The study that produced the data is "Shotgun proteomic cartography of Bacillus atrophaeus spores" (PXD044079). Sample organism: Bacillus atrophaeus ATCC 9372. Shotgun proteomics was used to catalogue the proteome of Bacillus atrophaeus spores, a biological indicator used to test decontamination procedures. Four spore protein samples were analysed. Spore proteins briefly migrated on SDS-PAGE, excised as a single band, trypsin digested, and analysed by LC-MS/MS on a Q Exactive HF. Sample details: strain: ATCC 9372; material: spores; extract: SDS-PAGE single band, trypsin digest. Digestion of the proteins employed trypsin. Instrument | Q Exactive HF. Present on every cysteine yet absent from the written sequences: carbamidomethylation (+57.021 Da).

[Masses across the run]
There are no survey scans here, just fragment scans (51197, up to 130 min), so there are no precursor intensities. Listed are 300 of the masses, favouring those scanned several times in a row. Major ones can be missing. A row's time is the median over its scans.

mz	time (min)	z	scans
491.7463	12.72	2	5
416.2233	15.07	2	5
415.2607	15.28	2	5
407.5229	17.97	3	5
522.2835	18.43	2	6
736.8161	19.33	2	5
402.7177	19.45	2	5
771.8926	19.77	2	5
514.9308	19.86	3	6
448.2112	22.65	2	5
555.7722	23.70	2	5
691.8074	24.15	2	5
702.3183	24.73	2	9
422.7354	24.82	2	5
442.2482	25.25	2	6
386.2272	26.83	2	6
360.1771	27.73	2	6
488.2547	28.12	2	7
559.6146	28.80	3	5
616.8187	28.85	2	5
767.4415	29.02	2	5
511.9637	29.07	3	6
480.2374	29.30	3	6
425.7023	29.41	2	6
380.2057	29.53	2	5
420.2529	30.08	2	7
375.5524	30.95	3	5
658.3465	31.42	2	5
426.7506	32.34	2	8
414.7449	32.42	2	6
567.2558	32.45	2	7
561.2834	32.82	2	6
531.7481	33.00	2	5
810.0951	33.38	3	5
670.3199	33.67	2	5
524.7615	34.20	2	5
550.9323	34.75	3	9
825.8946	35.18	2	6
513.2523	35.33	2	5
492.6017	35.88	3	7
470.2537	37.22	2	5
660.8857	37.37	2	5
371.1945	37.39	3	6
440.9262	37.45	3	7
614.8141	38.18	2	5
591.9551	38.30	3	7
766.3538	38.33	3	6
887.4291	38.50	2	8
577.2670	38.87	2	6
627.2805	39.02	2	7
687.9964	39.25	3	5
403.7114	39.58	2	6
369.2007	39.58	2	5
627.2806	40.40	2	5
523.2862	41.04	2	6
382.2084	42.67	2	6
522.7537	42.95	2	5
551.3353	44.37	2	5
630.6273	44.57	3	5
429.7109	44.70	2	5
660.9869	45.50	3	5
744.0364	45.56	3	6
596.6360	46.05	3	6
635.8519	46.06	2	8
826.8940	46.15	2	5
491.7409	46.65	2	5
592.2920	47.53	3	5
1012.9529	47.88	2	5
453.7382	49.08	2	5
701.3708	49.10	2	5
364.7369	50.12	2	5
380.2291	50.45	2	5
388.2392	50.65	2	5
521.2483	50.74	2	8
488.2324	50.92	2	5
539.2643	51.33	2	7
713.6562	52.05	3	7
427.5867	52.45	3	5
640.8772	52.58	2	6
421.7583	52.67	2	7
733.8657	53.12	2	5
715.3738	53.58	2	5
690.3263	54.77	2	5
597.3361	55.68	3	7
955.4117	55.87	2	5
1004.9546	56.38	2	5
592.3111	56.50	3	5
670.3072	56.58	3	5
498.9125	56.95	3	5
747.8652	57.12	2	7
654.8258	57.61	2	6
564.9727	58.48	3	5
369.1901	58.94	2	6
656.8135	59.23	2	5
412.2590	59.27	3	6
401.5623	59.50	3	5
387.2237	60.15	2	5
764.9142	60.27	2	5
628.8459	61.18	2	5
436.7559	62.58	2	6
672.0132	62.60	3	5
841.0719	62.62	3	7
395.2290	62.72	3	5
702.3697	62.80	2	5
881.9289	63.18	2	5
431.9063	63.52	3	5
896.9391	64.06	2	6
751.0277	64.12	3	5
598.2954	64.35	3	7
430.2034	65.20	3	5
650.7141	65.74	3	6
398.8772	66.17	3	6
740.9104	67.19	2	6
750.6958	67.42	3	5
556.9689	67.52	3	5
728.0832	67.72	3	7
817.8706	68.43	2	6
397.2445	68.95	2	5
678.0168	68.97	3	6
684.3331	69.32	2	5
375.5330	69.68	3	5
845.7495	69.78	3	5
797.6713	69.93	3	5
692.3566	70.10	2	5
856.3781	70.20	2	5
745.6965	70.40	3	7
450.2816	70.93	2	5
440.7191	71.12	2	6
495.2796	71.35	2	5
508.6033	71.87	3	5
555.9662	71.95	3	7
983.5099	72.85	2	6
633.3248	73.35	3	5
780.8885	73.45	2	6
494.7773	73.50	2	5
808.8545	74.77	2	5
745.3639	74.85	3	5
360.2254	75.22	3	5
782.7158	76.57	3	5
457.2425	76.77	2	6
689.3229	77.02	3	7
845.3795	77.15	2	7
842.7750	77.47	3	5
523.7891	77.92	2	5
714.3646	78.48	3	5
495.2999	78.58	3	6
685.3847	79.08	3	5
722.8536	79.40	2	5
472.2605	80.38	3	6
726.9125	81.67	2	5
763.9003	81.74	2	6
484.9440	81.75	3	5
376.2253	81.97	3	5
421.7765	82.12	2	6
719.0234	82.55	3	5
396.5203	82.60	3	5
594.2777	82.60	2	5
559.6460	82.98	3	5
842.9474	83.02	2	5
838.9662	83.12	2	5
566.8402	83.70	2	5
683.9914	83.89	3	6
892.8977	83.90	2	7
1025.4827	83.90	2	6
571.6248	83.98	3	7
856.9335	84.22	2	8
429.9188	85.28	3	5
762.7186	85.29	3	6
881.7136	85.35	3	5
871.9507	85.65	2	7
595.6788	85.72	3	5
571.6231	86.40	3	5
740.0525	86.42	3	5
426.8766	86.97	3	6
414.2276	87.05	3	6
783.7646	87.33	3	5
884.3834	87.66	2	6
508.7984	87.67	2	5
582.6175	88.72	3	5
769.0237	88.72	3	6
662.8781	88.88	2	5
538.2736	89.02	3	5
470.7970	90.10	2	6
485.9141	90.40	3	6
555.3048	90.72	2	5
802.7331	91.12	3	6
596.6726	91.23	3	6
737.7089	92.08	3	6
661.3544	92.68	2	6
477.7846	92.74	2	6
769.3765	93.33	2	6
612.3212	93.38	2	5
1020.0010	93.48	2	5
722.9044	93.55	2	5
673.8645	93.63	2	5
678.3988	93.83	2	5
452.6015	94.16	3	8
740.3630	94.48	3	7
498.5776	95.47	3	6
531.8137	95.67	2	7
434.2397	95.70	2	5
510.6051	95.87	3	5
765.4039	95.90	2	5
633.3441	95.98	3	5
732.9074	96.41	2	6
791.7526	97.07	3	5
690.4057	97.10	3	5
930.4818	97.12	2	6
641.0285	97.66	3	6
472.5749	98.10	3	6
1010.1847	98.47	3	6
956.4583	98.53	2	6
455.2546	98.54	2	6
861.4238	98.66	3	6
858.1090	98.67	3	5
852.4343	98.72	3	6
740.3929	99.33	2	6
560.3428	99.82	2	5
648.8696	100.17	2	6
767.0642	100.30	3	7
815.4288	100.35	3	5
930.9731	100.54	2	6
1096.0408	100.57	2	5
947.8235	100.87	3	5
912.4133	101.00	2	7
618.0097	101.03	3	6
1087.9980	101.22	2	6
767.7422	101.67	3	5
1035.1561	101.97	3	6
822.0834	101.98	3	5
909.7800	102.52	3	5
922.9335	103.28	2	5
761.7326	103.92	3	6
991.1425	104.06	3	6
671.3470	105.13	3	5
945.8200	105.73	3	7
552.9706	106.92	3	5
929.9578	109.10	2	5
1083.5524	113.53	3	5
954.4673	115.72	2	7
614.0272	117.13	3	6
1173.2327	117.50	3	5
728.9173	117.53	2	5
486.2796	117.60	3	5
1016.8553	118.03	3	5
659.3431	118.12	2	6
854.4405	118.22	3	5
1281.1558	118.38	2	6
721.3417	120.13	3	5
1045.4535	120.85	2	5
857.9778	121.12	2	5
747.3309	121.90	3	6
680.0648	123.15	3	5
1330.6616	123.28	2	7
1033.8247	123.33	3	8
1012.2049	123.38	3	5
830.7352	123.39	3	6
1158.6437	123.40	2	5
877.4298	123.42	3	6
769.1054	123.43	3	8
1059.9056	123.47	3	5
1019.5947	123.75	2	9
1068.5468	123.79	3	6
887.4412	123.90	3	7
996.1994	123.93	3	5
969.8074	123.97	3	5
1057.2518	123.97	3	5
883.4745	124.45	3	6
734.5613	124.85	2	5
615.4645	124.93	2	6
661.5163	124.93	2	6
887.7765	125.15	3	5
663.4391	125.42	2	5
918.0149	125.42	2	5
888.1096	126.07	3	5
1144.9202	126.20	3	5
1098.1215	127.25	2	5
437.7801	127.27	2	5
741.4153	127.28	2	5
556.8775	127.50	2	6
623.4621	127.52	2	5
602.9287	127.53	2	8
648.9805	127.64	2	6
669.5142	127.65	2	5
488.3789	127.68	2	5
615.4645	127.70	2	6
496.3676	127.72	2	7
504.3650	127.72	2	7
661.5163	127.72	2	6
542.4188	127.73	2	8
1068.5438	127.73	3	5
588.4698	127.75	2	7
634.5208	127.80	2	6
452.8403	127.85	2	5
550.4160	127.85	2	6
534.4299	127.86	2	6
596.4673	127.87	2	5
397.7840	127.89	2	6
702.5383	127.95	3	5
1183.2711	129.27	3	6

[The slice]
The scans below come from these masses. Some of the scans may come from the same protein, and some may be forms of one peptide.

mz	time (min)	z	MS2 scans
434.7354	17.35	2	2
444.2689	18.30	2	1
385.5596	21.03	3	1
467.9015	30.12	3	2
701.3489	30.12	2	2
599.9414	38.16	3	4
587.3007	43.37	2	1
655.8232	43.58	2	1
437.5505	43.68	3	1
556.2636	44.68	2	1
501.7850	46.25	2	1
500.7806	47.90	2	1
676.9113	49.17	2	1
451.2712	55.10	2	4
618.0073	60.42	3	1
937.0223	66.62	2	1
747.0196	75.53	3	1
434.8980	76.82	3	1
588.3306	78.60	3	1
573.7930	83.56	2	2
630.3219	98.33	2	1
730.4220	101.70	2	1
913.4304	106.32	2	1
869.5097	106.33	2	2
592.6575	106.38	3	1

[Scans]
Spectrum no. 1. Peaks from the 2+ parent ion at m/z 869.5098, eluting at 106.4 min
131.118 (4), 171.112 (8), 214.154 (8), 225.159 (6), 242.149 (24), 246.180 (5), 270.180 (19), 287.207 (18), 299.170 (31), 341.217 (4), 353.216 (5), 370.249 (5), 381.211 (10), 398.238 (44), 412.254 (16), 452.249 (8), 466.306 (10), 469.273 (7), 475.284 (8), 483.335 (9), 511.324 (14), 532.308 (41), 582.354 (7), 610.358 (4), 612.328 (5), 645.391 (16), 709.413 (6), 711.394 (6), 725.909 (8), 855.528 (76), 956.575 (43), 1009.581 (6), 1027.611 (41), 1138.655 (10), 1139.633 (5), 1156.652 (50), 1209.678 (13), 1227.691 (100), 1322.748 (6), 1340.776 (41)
Potential peptides:
1) VGLQIAEATPLIGTQVK, probability 0.99
Matched peaks: 246.180 (y2), 475.284 (y4), 532.308 (y5), 645.391 (y6), 855.528 (y8), 956.575 (y9), 1027.611 (y10), 1156.652 (y11), 1227.691 (y12), 1340.776 (y13), 270.180 (b3), 398.238 (b4), 511.324 (b5), 582.354 (b6), 1139.633 (y11-NH3), 1209.678 (y12-H2O), 725.909 (y14-H2O 2+), 381.211 (b4-NH3), 171.112 (int(GL)), 214.154 (int(LQ-CO)), 242.149 (int(LQ)), 299.170 (int(GLQ)), 412.254 (int(GLQI)), 610.358 (int(PLIGTQ))

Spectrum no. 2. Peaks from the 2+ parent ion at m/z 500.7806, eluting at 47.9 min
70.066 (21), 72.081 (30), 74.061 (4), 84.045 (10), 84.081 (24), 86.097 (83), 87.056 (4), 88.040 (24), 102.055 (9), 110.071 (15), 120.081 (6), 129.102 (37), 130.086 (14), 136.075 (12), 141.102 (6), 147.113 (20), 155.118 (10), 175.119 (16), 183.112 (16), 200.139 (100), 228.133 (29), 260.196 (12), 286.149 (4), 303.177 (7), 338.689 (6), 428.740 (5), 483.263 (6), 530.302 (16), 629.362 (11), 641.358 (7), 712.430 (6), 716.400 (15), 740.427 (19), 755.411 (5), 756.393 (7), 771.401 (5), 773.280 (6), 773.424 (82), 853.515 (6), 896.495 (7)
Potential peptides:
1) NLGSVNIQR, probability 0.99
Matched peaks: 175.119 (y1), 303.177 (y2), 530.302 (y4), 716.400 (y6), 773.424 (y7), 228.133 (b2), 286.149 (y2-NH3), 755.411 (y7-H2O), 756.393 (y7-NH3), 87.056 (a1), 200.139 (a2), 72.081 (immonium V), 84.045 (immonium Q-NH3), 86.097 (immonium L/I)

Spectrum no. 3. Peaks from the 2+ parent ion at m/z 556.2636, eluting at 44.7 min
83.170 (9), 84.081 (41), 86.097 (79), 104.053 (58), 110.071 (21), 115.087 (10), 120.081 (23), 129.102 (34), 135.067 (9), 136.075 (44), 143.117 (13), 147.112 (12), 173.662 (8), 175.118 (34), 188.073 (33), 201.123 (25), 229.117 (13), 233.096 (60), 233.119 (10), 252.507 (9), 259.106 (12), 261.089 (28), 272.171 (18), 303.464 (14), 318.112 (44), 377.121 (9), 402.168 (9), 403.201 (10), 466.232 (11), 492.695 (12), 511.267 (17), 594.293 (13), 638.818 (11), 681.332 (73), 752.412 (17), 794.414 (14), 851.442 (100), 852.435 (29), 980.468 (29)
Potential peptides:
1) MEGLSQQYR, probability 0.99
Matched peaks: 175.118 (y1), 466.232 (y3), 594.293 (y4), 681.332 (y5), 794.414 (y6), 851.442 (y7), 980.468 (y8), 261.089 (b2), 318.112 (b3), 233.096 (a2), 201.123 (int(LS)), 86.097 (immonium L/I), 104.053 (immonium M), 136.075 (immonium Y)

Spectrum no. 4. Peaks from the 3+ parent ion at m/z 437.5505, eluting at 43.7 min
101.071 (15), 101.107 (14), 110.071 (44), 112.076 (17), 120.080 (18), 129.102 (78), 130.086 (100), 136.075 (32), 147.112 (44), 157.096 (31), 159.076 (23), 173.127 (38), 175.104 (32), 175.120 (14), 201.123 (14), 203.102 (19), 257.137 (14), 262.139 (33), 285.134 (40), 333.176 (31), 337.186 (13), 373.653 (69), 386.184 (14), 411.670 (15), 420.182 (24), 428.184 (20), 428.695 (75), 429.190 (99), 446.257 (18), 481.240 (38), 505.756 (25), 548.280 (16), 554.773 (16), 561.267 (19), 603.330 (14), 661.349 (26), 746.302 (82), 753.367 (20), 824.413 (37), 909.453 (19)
Potential peptides:
1) TTFHYSQIADK, probability 0.99
Matched peaks: 147.112 (y1), 262.139 (y2), 333.176 (y3), 446.257 (y4), 661.349 (y6), 824.413 (y7), 481.240 (y8 2+), 554.773 (y9 2+), 203.102 (b2), 129.102 (y1-H2O), 130.086 (y1-NH3), 175.104 (a2), 386.184 (int(TFH)), 101.071 (immonium Q), 101.107 (immonium K), 110.071 (immonium H), 120.080 (immonium F), 136.075 (immonium Y)

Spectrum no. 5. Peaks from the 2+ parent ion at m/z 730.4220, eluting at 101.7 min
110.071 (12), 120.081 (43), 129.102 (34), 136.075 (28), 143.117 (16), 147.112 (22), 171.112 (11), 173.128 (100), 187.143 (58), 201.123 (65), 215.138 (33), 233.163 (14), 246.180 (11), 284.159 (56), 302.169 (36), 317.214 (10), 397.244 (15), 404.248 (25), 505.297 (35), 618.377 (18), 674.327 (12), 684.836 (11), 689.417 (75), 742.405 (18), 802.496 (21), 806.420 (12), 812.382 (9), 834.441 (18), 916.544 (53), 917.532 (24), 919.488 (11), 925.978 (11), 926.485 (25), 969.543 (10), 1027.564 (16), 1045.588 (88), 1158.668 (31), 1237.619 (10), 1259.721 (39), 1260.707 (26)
Potential peptides:
1) SITIENIALTSAVK, probability 0.99
Matched peaks: 147.112 (y1), 246.180 (y2), 317.214 (y3), 404.248 (y4), 505.297 (y5), 618.377 (y6), 689.417 (y7), 802.496 (y8), 916.544 (y9), 1045.588 (y10), 1158.668 (y11), 1259.721 (y12), 201.123 (b2), 302.169 (b3), 129.102 (y1-H2O), 284.159 (b3-H2O), 397.244 (b4-H2O), 173.128 (a2), 143.117 (int(AV-CO)), 171.112 (int(AV)), 187.143 (int(IT-CO)), 215.138 (int(IT))

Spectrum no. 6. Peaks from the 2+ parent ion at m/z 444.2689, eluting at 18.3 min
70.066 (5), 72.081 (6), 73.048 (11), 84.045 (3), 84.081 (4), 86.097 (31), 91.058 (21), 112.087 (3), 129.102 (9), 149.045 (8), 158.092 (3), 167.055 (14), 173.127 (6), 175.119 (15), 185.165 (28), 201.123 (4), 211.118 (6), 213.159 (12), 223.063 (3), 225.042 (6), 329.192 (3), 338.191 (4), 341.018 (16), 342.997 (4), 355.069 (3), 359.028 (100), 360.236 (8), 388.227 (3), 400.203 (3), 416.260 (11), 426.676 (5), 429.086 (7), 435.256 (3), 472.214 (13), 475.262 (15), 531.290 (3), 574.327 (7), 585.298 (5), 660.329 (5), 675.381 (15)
Potential peptides: not identified

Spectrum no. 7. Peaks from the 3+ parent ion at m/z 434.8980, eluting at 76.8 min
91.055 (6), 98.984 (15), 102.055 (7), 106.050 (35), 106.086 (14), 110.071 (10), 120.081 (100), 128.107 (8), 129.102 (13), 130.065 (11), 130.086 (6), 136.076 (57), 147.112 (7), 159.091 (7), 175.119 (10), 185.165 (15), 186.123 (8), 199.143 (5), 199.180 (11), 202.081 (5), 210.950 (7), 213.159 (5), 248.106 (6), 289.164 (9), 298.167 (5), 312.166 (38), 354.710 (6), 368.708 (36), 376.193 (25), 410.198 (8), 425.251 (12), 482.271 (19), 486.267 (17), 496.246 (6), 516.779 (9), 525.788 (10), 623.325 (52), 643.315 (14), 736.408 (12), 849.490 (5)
Potential peptides:
1) RLTDHILNSFS, probability 0.99
Matched peaks: 106.050 (y1), 186.123 (b3 2+), 486.267 (b4), 623.325 (b5), 312.166 (b5 2+), 736.408 (b6), 368.708 (b6 2+), 849.490 (b7), 425.251 (b7 2+), 482.271 (b8 2+), 525.788 (b9 2+), 516.779 (b9-H2O 2+), 202.081 (int(NS)), 110.071 (immonium H), 120.081 (immonium F)

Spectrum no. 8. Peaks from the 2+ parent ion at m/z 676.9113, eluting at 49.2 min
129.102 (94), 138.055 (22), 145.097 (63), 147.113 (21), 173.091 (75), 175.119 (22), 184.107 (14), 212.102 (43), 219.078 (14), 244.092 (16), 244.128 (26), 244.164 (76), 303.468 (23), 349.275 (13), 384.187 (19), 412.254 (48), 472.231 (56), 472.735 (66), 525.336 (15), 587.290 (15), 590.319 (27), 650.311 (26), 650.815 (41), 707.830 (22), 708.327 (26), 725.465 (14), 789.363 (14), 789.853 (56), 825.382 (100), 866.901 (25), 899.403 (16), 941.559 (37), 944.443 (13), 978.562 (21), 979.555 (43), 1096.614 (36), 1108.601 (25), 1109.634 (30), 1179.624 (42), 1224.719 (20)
Potential peptides:
1) KKEELSLLPAPK, probability 0.99
Matched peaks: 147.113 (y1), 244.164 (y2), 412.254 (y4), 525.336 (y5), 725.465 (y7), 1096.614 (y10), 1224.719 (y11), 941.559 (b8), 129.102 (y1-H2O)

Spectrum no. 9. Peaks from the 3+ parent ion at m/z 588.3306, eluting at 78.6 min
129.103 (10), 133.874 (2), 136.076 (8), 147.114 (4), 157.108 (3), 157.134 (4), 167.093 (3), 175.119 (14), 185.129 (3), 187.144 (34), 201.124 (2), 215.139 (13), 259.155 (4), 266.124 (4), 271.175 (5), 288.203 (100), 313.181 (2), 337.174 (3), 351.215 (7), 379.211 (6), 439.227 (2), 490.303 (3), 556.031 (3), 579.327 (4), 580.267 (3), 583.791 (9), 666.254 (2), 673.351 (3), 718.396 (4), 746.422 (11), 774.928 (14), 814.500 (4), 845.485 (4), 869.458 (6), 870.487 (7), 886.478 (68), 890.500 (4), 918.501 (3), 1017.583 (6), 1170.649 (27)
Potential peptides:
1) TLLAGHPDIVGAQTLTR, probability 0.90
Matched peaks: 175.119 (y1), 490.303 (y4), 746.422 (y7), 845.485 (y8), 1170.649 (y11), 718.396 (y14 2+), 774.928 (y15 2+), 215.139 (b2), 918.501 (b9), 1017.583 (b10), 157.108 (y1-H2O), 187.144 (a2), 266.124 (int(AGH)), 379.211 (int(LAGH))

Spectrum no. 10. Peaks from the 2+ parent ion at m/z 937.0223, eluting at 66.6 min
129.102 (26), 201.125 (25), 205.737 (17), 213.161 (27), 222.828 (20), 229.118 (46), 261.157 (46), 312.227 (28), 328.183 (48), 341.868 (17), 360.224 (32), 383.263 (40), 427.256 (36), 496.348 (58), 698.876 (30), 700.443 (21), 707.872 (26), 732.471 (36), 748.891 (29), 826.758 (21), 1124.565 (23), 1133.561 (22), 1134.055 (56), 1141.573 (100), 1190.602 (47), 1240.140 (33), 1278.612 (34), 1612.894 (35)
Potential peptides:
1) VLVLAVHPHMETSVVNK, probability 0.98
Matched peaks: 261.157 (y2), 360.224 (y3), 1141.573 (y10), 1278.612 (y11), 213.161 (b2), 312.227 (b3), 496.348 (b5), 732.471 (b7), 707.872 (b13 2+), 1612.894 (b15), 129.102 (y1-H2O), 698.876 (b13-H2O 2+), 383.263 (int(VLAV))

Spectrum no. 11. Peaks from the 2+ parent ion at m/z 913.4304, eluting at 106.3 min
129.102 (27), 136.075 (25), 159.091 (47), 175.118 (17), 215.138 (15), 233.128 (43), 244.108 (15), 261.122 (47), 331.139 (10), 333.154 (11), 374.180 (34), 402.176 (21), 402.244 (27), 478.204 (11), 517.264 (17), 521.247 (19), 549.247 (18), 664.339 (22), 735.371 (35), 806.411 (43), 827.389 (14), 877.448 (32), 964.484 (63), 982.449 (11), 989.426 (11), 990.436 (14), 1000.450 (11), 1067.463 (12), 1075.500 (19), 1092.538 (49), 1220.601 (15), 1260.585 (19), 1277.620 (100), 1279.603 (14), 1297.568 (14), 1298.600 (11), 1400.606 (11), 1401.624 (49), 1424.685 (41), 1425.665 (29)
Potential peptides:
1) ASGWFGQQSAAAFDLNR, probability 0.99
Matched peaks: 175.118 (y1), 402.244 (y3), 517.264 (y4), 664.339 (y5), 735.371 (y6), 806.411 (y7), 877.448 (y8), 964.484 (y9), 1092.538 (y10), 1220.601 (y11), 1277.620 (y12), 1424.685 (y13), 402.176 (b4), 549.247 (b5), 1260.585 (y12-NH3), 374.180 (a4), 521.247 (a5), 244.108 (int(GW)), 331.139 (int(SGW)), 333.154 (int(FGQ)), 478.204 (int(SGWF)), 159.091 (immonium W)

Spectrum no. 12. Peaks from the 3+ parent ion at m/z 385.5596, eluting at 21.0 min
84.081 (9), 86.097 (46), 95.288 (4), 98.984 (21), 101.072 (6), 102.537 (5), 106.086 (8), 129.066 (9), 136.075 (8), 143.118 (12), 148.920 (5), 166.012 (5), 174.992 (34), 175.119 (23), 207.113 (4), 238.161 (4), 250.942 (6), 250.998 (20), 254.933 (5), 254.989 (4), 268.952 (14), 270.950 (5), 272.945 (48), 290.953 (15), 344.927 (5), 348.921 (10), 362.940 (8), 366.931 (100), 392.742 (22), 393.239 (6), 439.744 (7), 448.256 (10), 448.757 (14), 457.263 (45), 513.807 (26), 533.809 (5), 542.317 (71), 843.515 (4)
Potential peptides:
1) AGIEVERPKR, probability 0.99
Matched peaks: 175.119 (y1), 392.742 (y6 2+), 457.263 (y7 2+), 513.807 (y8 2+), 542.317 (y9 2+), 129.066 (b2), 448.256 (y7-H2O 2+), 533.809 (y9-NH3 2+), 101.072 (a2), 84.081 (immonium K-NH3), 86.097 (immonium L/I)

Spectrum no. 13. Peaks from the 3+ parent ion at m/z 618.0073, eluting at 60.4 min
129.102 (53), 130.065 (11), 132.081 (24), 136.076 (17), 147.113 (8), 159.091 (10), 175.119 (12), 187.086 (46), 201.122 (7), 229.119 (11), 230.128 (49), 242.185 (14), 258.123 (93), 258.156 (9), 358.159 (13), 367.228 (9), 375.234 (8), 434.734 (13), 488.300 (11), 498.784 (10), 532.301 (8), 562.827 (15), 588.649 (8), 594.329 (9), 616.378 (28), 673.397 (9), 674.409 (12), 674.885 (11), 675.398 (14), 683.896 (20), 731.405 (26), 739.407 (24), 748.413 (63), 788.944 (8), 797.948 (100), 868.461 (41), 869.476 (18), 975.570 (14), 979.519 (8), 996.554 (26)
Potential peptides:
1) AWVEELKKHDQITVR, probability 0.99
Matched peaks: 175.119 (y1), 375.234 (y3), 616.378 (y5), 731.405 (y6), 868.461 (y7), 434.734 (y7 2+), 996.554 (y8), 498.784 (y8 2+), 562.827 (y9 2+), 683.896 (y11 2+), 748.413 (y12 2+), 797.948 (y13 2+), 532.301 (y13 3+), 594.329 (y14 3+), 258.123 (b2), 979.519 (y8-NH3), 674.885 (y11-H2O 2+), 788.944 (y13-H2O 2+), 230.128 (a2), 201.122 (int(TV)), 229.119 (int(VE)), 242.185 (int(LK)), 358.159 (int(VEE)), 159.091 (immonium W)

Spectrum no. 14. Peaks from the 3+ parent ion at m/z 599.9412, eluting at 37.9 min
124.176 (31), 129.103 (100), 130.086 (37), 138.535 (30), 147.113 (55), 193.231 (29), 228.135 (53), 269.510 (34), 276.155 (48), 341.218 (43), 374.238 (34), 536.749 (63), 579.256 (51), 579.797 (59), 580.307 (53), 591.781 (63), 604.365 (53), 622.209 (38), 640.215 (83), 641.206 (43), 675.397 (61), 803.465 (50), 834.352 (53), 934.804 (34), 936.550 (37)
Potential peptides: no reliable match

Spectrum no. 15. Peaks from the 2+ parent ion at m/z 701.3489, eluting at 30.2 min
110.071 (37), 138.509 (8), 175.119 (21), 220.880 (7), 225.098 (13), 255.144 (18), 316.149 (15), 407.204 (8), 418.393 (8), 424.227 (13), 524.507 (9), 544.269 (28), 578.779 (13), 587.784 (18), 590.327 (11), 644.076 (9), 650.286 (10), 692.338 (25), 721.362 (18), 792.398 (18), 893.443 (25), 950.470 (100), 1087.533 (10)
Potential peptides:
1) LNSHGTAMSNTLR, probability 0.99
Matched peaks: 175.119 (y1), 590.327 (y5), 721.362 (y6), 792.398 (y7), 893.443 (y8), 950.470 (y9), 1087.533 (y10), 544.269 (y10 2+), 587.784 (y11 2+), 578.779 (y11-H2O 2+), 692.338 (precursor-H2O 2+), 225.098 (int(SH)), 110.071 (immonium H)

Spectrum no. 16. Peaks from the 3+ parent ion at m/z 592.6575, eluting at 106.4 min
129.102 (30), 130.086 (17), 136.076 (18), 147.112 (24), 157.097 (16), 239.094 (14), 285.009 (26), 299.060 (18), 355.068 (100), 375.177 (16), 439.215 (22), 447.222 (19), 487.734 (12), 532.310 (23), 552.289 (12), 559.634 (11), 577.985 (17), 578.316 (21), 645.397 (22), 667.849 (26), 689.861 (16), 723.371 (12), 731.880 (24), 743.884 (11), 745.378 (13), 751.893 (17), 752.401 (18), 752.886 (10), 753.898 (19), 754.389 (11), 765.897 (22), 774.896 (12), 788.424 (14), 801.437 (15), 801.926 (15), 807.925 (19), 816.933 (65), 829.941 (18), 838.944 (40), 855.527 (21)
Against scan 1, the neutral mass is about 37.95 Da heavier. Recurring here: scan 1's y5, y6 and y8.
Potential peptides:
1) VGLQIAEATPLIGTQVK and a calcium ion in place of two protons (+37.947 Da), position not fixed by the fragments, probability 0.90
Matched peaks: 147.112 (y1), 532.310 (y5), 645.397 (y6), 855.527 (y8), 689.861 (y13 2+), 753.898 (y14 2+), 838.944 (y16 2+), 559.634 (y16 3+), 157.097 (b2), 130.086 (y1-NH3), 745.378 (y14-NH3 2+), 801.437 (y15-H2O 2+), 801.926 (y15-NH3 2+), 829.941 (y16-H2O 2+), 129.102 (a2)

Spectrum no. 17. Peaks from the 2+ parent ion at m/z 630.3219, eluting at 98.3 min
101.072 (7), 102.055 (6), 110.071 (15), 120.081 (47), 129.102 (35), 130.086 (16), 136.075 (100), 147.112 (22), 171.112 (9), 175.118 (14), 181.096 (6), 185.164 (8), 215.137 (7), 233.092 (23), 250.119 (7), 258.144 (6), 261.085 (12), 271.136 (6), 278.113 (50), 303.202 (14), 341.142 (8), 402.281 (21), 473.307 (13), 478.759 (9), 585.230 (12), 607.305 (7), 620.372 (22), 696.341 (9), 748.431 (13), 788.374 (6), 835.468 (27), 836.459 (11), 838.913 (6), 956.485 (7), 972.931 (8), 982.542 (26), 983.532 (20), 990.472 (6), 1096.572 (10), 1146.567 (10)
Potential peptides:
1) YNFSQFGLGVK, probability 0.99
Matched peaks: 147.112 (y1), 303.202 (y3), 473.307 (y5), 620.372 (y6), 748.431 (y7), 835.468 (y8), 982.542 (y9), 1096.572 (y10), 278.113 (b2), 129.102 (y1-H2O), 130.086 (y1-NH3), 261.085 (b2-NH3), 250.119 (a2), 171.112 (int(GL)), 101.072 (immonium Q), 120.081 (immonium F), 136.075 (immonium Y)

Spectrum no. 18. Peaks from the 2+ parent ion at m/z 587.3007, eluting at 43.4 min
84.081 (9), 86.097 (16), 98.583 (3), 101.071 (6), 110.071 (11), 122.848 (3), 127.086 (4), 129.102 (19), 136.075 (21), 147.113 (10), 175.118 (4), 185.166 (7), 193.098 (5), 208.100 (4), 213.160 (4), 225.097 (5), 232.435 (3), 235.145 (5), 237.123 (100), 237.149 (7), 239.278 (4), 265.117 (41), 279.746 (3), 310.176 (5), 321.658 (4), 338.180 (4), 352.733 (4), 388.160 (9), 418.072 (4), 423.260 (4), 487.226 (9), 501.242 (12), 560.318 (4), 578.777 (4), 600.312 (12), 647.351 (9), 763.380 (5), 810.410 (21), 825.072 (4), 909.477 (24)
Potential peptides:
1) TYVYSHIYK, probability 0.99
Matched peaks: 147.113 (y1), 310.176 (y2), 423.260 (y3), 560.318 (y4), 647.351 (y5), 810.410 (y6), 909.477 (y7), 265.117 (b2), 129.102 (y1-H2O), 237.123 (a2), 225.097 (int(SH)), 338.180 (int(SHI)), 388.160 (int(YSH)), 487.226 (int(VYSH)), 501.242 (int(YSHI)), 84.081 (immonium K-NH3), 86.097 (immonium L/I), 110.071 (immonium H), 136.075 (immonium Y)

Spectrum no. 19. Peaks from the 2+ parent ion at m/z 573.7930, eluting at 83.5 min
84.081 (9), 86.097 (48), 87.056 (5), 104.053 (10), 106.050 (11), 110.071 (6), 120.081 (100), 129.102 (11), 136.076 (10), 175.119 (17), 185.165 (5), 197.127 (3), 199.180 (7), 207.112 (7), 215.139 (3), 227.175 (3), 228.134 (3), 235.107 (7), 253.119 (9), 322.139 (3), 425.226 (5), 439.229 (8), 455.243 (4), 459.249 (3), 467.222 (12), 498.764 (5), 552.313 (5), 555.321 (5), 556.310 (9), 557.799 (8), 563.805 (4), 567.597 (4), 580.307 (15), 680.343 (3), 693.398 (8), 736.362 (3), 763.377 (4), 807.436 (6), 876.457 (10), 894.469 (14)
Compared with scan 7, the neutral mass is about 156.10 Da lighter. The peaks in common include that scan's y1. Shifted by that mass: scan 7's b5 to 467.222 (b4 here), b6 to 580.307 (b5 here), b7 to 693.398 (b6 here).
Potential peptides:
1) LTDHILNSFS, probability 0.99
Matched peaks: 106.050 (y1), 253.119 (y2), 215.139 (b2), 467.222 (b4), 580.307 (b5), 693.398 (b6), 807.436 (b7), 894.469 (b8), 235.107 (y2-H2O), 322.139 (y3-H2O), 197.127 (b2-H2O), 876.457 (b8-H2O), 439.229 (b8-NH3 2+), 552.313 (a5), 199.180 (int(IL-CO)), 227.175 (int(IL)), 228.134 (int(LN)), 86.097 (immonium L/I), 87.056 (immonium N), 110.071 (immonium H), 120.081 (immonium F)

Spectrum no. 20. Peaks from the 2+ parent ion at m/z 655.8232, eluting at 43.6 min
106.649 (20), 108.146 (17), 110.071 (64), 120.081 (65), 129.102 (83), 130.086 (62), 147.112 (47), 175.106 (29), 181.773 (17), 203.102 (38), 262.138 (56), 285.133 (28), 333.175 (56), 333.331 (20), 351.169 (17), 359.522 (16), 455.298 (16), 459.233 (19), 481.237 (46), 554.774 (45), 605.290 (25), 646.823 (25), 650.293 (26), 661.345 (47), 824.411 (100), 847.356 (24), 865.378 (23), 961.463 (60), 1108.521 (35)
Same neutral mass as scan 4, at another charge and at about the same time. Recurring here: that scan's b2, y1, y2, y3, y6, y7, y8 2+ and y9 2+.
Potential peptides:
1) TTFHYSQIADK, probability 0.99
Matched peaks: 147.112 (y1), 262.138 (y2), 333.175 (y3), 661.345 (y6), 824.411 (y7), 961.463 (y8), 481.237 (y8 2+), 1108.521 (y9), 554.774 (y9 2+), 605.290 (y10 2+), 203.102 (b2), 650.293 (b5), 865.378 (b7), 129.102 (y1-H2O), 130.086 (y1-NH3), 847.356 (b7-H2O), 175.106 (a2), 646.823 (precursor-H2O 2+), 285.133 (int(FH)), 110.071 (immonium H), 120.081 (immonium F)

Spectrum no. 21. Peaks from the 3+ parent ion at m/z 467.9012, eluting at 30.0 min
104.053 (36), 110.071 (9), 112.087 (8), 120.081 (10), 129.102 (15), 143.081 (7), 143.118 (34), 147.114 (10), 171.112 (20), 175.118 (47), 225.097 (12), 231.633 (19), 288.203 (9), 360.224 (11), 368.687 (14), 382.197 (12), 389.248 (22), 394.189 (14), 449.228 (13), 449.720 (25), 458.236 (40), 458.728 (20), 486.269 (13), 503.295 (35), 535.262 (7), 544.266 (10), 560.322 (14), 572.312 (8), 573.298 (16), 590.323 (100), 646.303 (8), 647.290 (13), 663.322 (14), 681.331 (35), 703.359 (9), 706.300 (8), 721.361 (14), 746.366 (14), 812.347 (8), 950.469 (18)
The same neutral mass as scan 15, in a different charge state and at about the same time. The peaks in common include scan 15's y1, y5, y6, y9 and y10 2+.
Potential peptides:
1) LNSHGTAMSNTLR, probability 0.99
Matched peaks: 175.118 (y1), 288.203 (y2), 389.248 (y3), 503.295 (y4), 590.323 (y5), 721.361 (y6), 950.469 (y9), 544.266 (y10 2+), 681.331 (b7), 486.269 (y4-NH3), 572.312 (y5-H2O), 573.298 (y5-NH3), 703.359 (y6-H2O), 535.262 (y10-H2O 2+), 663.322 (b7-H2O), 225.097 (int(SH)), 104.053 (immonium M), 110.071 (immonium H), 112.087 (immonium R-NH3)

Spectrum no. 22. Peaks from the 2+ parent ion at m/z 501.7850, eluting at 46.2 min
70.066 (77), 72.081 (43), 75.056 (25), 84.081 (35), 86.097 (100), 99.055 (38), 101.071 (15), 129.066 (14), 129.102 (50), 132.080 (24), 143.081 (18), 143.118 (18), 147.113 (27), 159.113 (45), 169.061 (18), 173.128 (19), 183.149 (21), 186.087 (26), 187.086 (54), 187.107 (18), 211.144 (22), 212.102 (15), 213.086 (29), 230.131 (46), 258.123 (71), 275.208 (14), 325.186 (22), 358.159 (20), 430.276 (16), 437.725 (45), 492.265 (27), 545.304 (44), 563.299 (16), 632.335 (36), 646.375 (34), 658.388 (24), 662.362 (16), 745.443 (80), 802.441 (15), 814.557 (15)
Potential peptides:
1) AWVEELKK, probability 0.98
Matched peaks: 147.113 (y1), 275.208 (y2), 646.375 (y5), 745.443 (y6), 258.123 (b2), 129.102 (y1-H2O), 230.131 (a2), 358.159 (int(VEE)), 72.081 (immonium V), 84.081 (immonium K-NH3), 86.097 (immonium L/I)

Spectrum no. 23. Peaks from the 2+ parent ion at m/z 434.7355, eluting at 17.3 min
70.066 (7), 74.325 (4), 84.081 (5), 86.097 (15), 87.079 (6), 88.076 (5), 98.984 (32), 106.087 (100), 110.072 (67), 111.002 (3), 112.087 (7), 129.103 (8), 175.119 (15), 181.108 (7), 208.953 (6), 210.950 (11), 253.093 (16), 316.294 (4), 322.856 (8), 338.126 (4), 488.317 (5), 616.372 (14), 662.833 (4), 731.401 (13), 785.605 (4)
Against scan 13, this peptide measures about 983.54 Da lighter. Recurring here: that scan's y1, y5 and y6.
Potential peptides:
1) HDQITVR, probability 0.99
Matched peaks: 175.119 (y1), 488.317 (y4), 616.372 (y5), 731.401 (y6), 253.093 (b2), 86.097 (immonium L/I), 110.072 (immonium H), 112.087 (immonium R-NH3)

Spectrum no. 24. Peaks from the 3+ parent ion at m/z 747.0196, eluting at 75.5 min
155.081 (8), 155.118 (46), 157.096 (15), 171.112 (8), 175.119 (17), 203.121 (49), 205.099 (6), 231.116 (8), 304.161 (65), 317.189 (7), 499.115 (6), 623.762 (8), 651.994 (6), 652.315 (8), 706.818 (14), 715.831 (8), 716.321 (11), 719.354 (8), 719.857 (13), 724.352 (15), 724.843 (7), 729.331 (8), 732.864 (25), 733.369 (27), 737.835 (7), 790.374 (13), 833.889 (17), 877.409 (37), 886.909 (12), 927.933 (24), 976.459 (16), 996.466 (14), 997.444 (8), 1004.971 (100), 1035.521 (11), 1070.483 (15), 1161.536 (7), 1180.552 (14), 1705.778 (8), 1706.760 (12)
Potential peptides:
1) VMGPTSSDQRPGMISIYDER, probability 0.99
Matched peaks: 175.119 (y1), 304.161 (y2), 1180.552 (y10), 732.864 (y12 2+), 790.374 (y13 2+), 833.889 (y14 2+), 877.409 (y15 2+), 927.933 (y16 2+), 976.459 (y17 2+), 1004.971 (y18 2+), 1070.483 (y19 2+), 231.116 (b2), 724.352 (y12-NH3 2+), 996.466 (y18-NH3 2+), 203.121 (a2), 155.081 (int(GP)), 733.369 (y12 2+ isotope)

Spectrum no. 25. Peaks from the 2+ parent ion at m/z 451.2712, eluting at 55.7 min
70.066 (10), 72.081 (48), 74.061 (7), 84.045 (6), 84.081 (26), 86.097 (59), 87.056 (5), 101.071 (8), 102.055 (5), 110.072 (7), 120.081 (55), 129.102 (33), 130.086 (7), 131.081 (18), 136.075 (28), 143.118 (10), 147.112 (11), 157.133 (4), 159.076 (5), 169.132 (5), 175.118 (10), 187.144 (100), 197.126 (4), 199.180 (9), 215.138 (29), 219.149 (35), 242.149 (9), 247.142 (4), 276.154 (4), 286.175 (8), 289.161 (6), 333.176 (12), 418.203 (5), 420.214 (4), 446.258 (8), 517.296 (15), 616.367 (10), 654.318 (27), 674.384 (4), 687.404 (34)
Potential peptides:
1) TLAVAIGEK, probability 0.99
Matched peaks: 147.112 (y1), 276.154 (y2), 333.176 (y3), 446.258 (y4), 517.296 (y5), 616.367 (y6), 687.404 (y7), 215.138 (b2), 286.175 (b3), 129.102 (y1-H2O), 130.086 (y1-NH3), 197.126 (b2-H2O), 74.061 (a1), 187.144 (a2), 242.149 (int(AVA)), 72.081 (immonium V), 84.045 (immonium E-H2O), 84.081 (immonium K-NH3), 86.097 (immonium L/I), 102.055 (immonium E)

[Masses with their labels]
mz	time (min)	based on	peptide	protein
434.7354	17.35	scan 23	HDQITVR	Nitroreductase (A0ABN3ZDM7)
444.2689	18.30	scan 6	not assigned	-
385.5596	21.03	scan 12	AGIEVERPKR	truB
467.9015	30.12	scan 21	LNSHGTAMSNTLR	Exporter (A0ABM5LUN2)
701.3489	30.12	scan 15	LNSHGTAMSNTLR	Exporter (A0ABM5LUN2)
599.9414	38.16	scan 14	not assigned	-
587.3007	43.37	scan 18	TYVYSHIYK	Exporter (A0ABM5LUN2)
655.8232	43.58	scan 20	TTFHYSQIADK	Exporter (A0ABM5LUN2)
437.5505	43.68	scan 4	TTFHYSQIADK	Exporter (A0ABM5LUN2)
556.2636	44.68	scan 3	MEGLSQQYR	YcbU (A0ABN3ZHE4)
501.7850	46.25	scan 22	AWVEELKK	Nitroreductase (A0ABN3ZDM7)
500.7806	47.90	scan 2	NLGSVNIQR	serine-type D-Ala-D-Ala carboxypeptidase (A0ABM5LZE6)
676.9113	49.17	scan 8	KKEELSLLPAPK	Exporter (A0ABM5LUN2)
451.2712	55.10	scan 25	TLAVAIGEK	truB
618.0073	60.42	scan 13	AWVEELKKHDQITVR	Nitroreductase (A0ABN3ZDM7)
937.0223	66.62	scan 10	VLVLAVHPHMETSVVNK	Nitroreductase (A0ABN3ZDM7)
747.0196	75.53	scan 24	VMGPTSSDQRPGMISIYDER	YcbU (A0ABN3ZHE4)
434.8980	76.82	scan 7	RLTDHILNSFS	Nitroreductase (A0ABN3ZDM7)
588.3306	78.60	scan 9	TLLAGHPDIVGAQTLTR	Cytochrome b6 (A0ABM5LY05)
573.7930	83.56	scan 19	LTDHILNSFS	Nitroreductase (A0ABN3ZDM7)
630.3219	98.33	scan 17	YNFSQFGLGVK	serine-type D-Ala-D-Ala carboxypeptidase (A0ABM5LZE6)
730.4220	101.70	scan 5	SITIENIALTSAVK	truB
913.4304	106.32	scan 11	ASGWFGQQSAAAFDLNR	YcbU (A0ABN3ZHE4)
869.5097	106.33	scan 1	VGLQIAEATPLIGTQVK	Cytochrome b6 (A0ABM5LY05)
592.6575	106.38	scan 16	VGLQIAEATPLIGTQVK with a calcium ion in place of two protons (+37.947 Da) (unlocalised)	Cytochrome b6 (A0ABM5LY05)

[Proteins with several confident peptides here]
- Scans 1, 9 and 16: 2 peptides of Cytochrome b6 (BATR1942_09145, A0ABM5LY05). These scans cover residues 158-191 of its 224 residues.
- Scans 2 and 17: 2 peptides of serine-type D-Ala-D-Ala carboxypeptidase (BATR1942_10815, A0ABM5LZE6). These scans cover residues 436-444 and 484-494 of its 714 residues.
- Scans 3, 11 and 24: 3 peptides of YcbU (BATR1942_19985, A0ABN3ZHE4). These scans cover residues 1-9, 232-248 and 308-327 of its 377 residues.
- Scans 4, 8, 15, 18, 20 and 21: 4 peptides of Exporter (BATR1942_02105, A0ABM5LUN2). These scans cover residues 393-405, 424-434, 466-474 and 520-531 of its 536 residues.
- Scans 5, 12 and 25: 3 peptides of tRNA pseudouridine synthase B (truB, A0ABN3ZD34). These scans cover residues 135-158 and 180-188 of its 309 residues.
- Scans 7, 10, 13, 19, 22 and 23: 6 peptides of Nitroreductase (BATR1942_15900, A0ABN3ZDM7). These scans cover residues 3-34 and 165-175 of its 175 residues.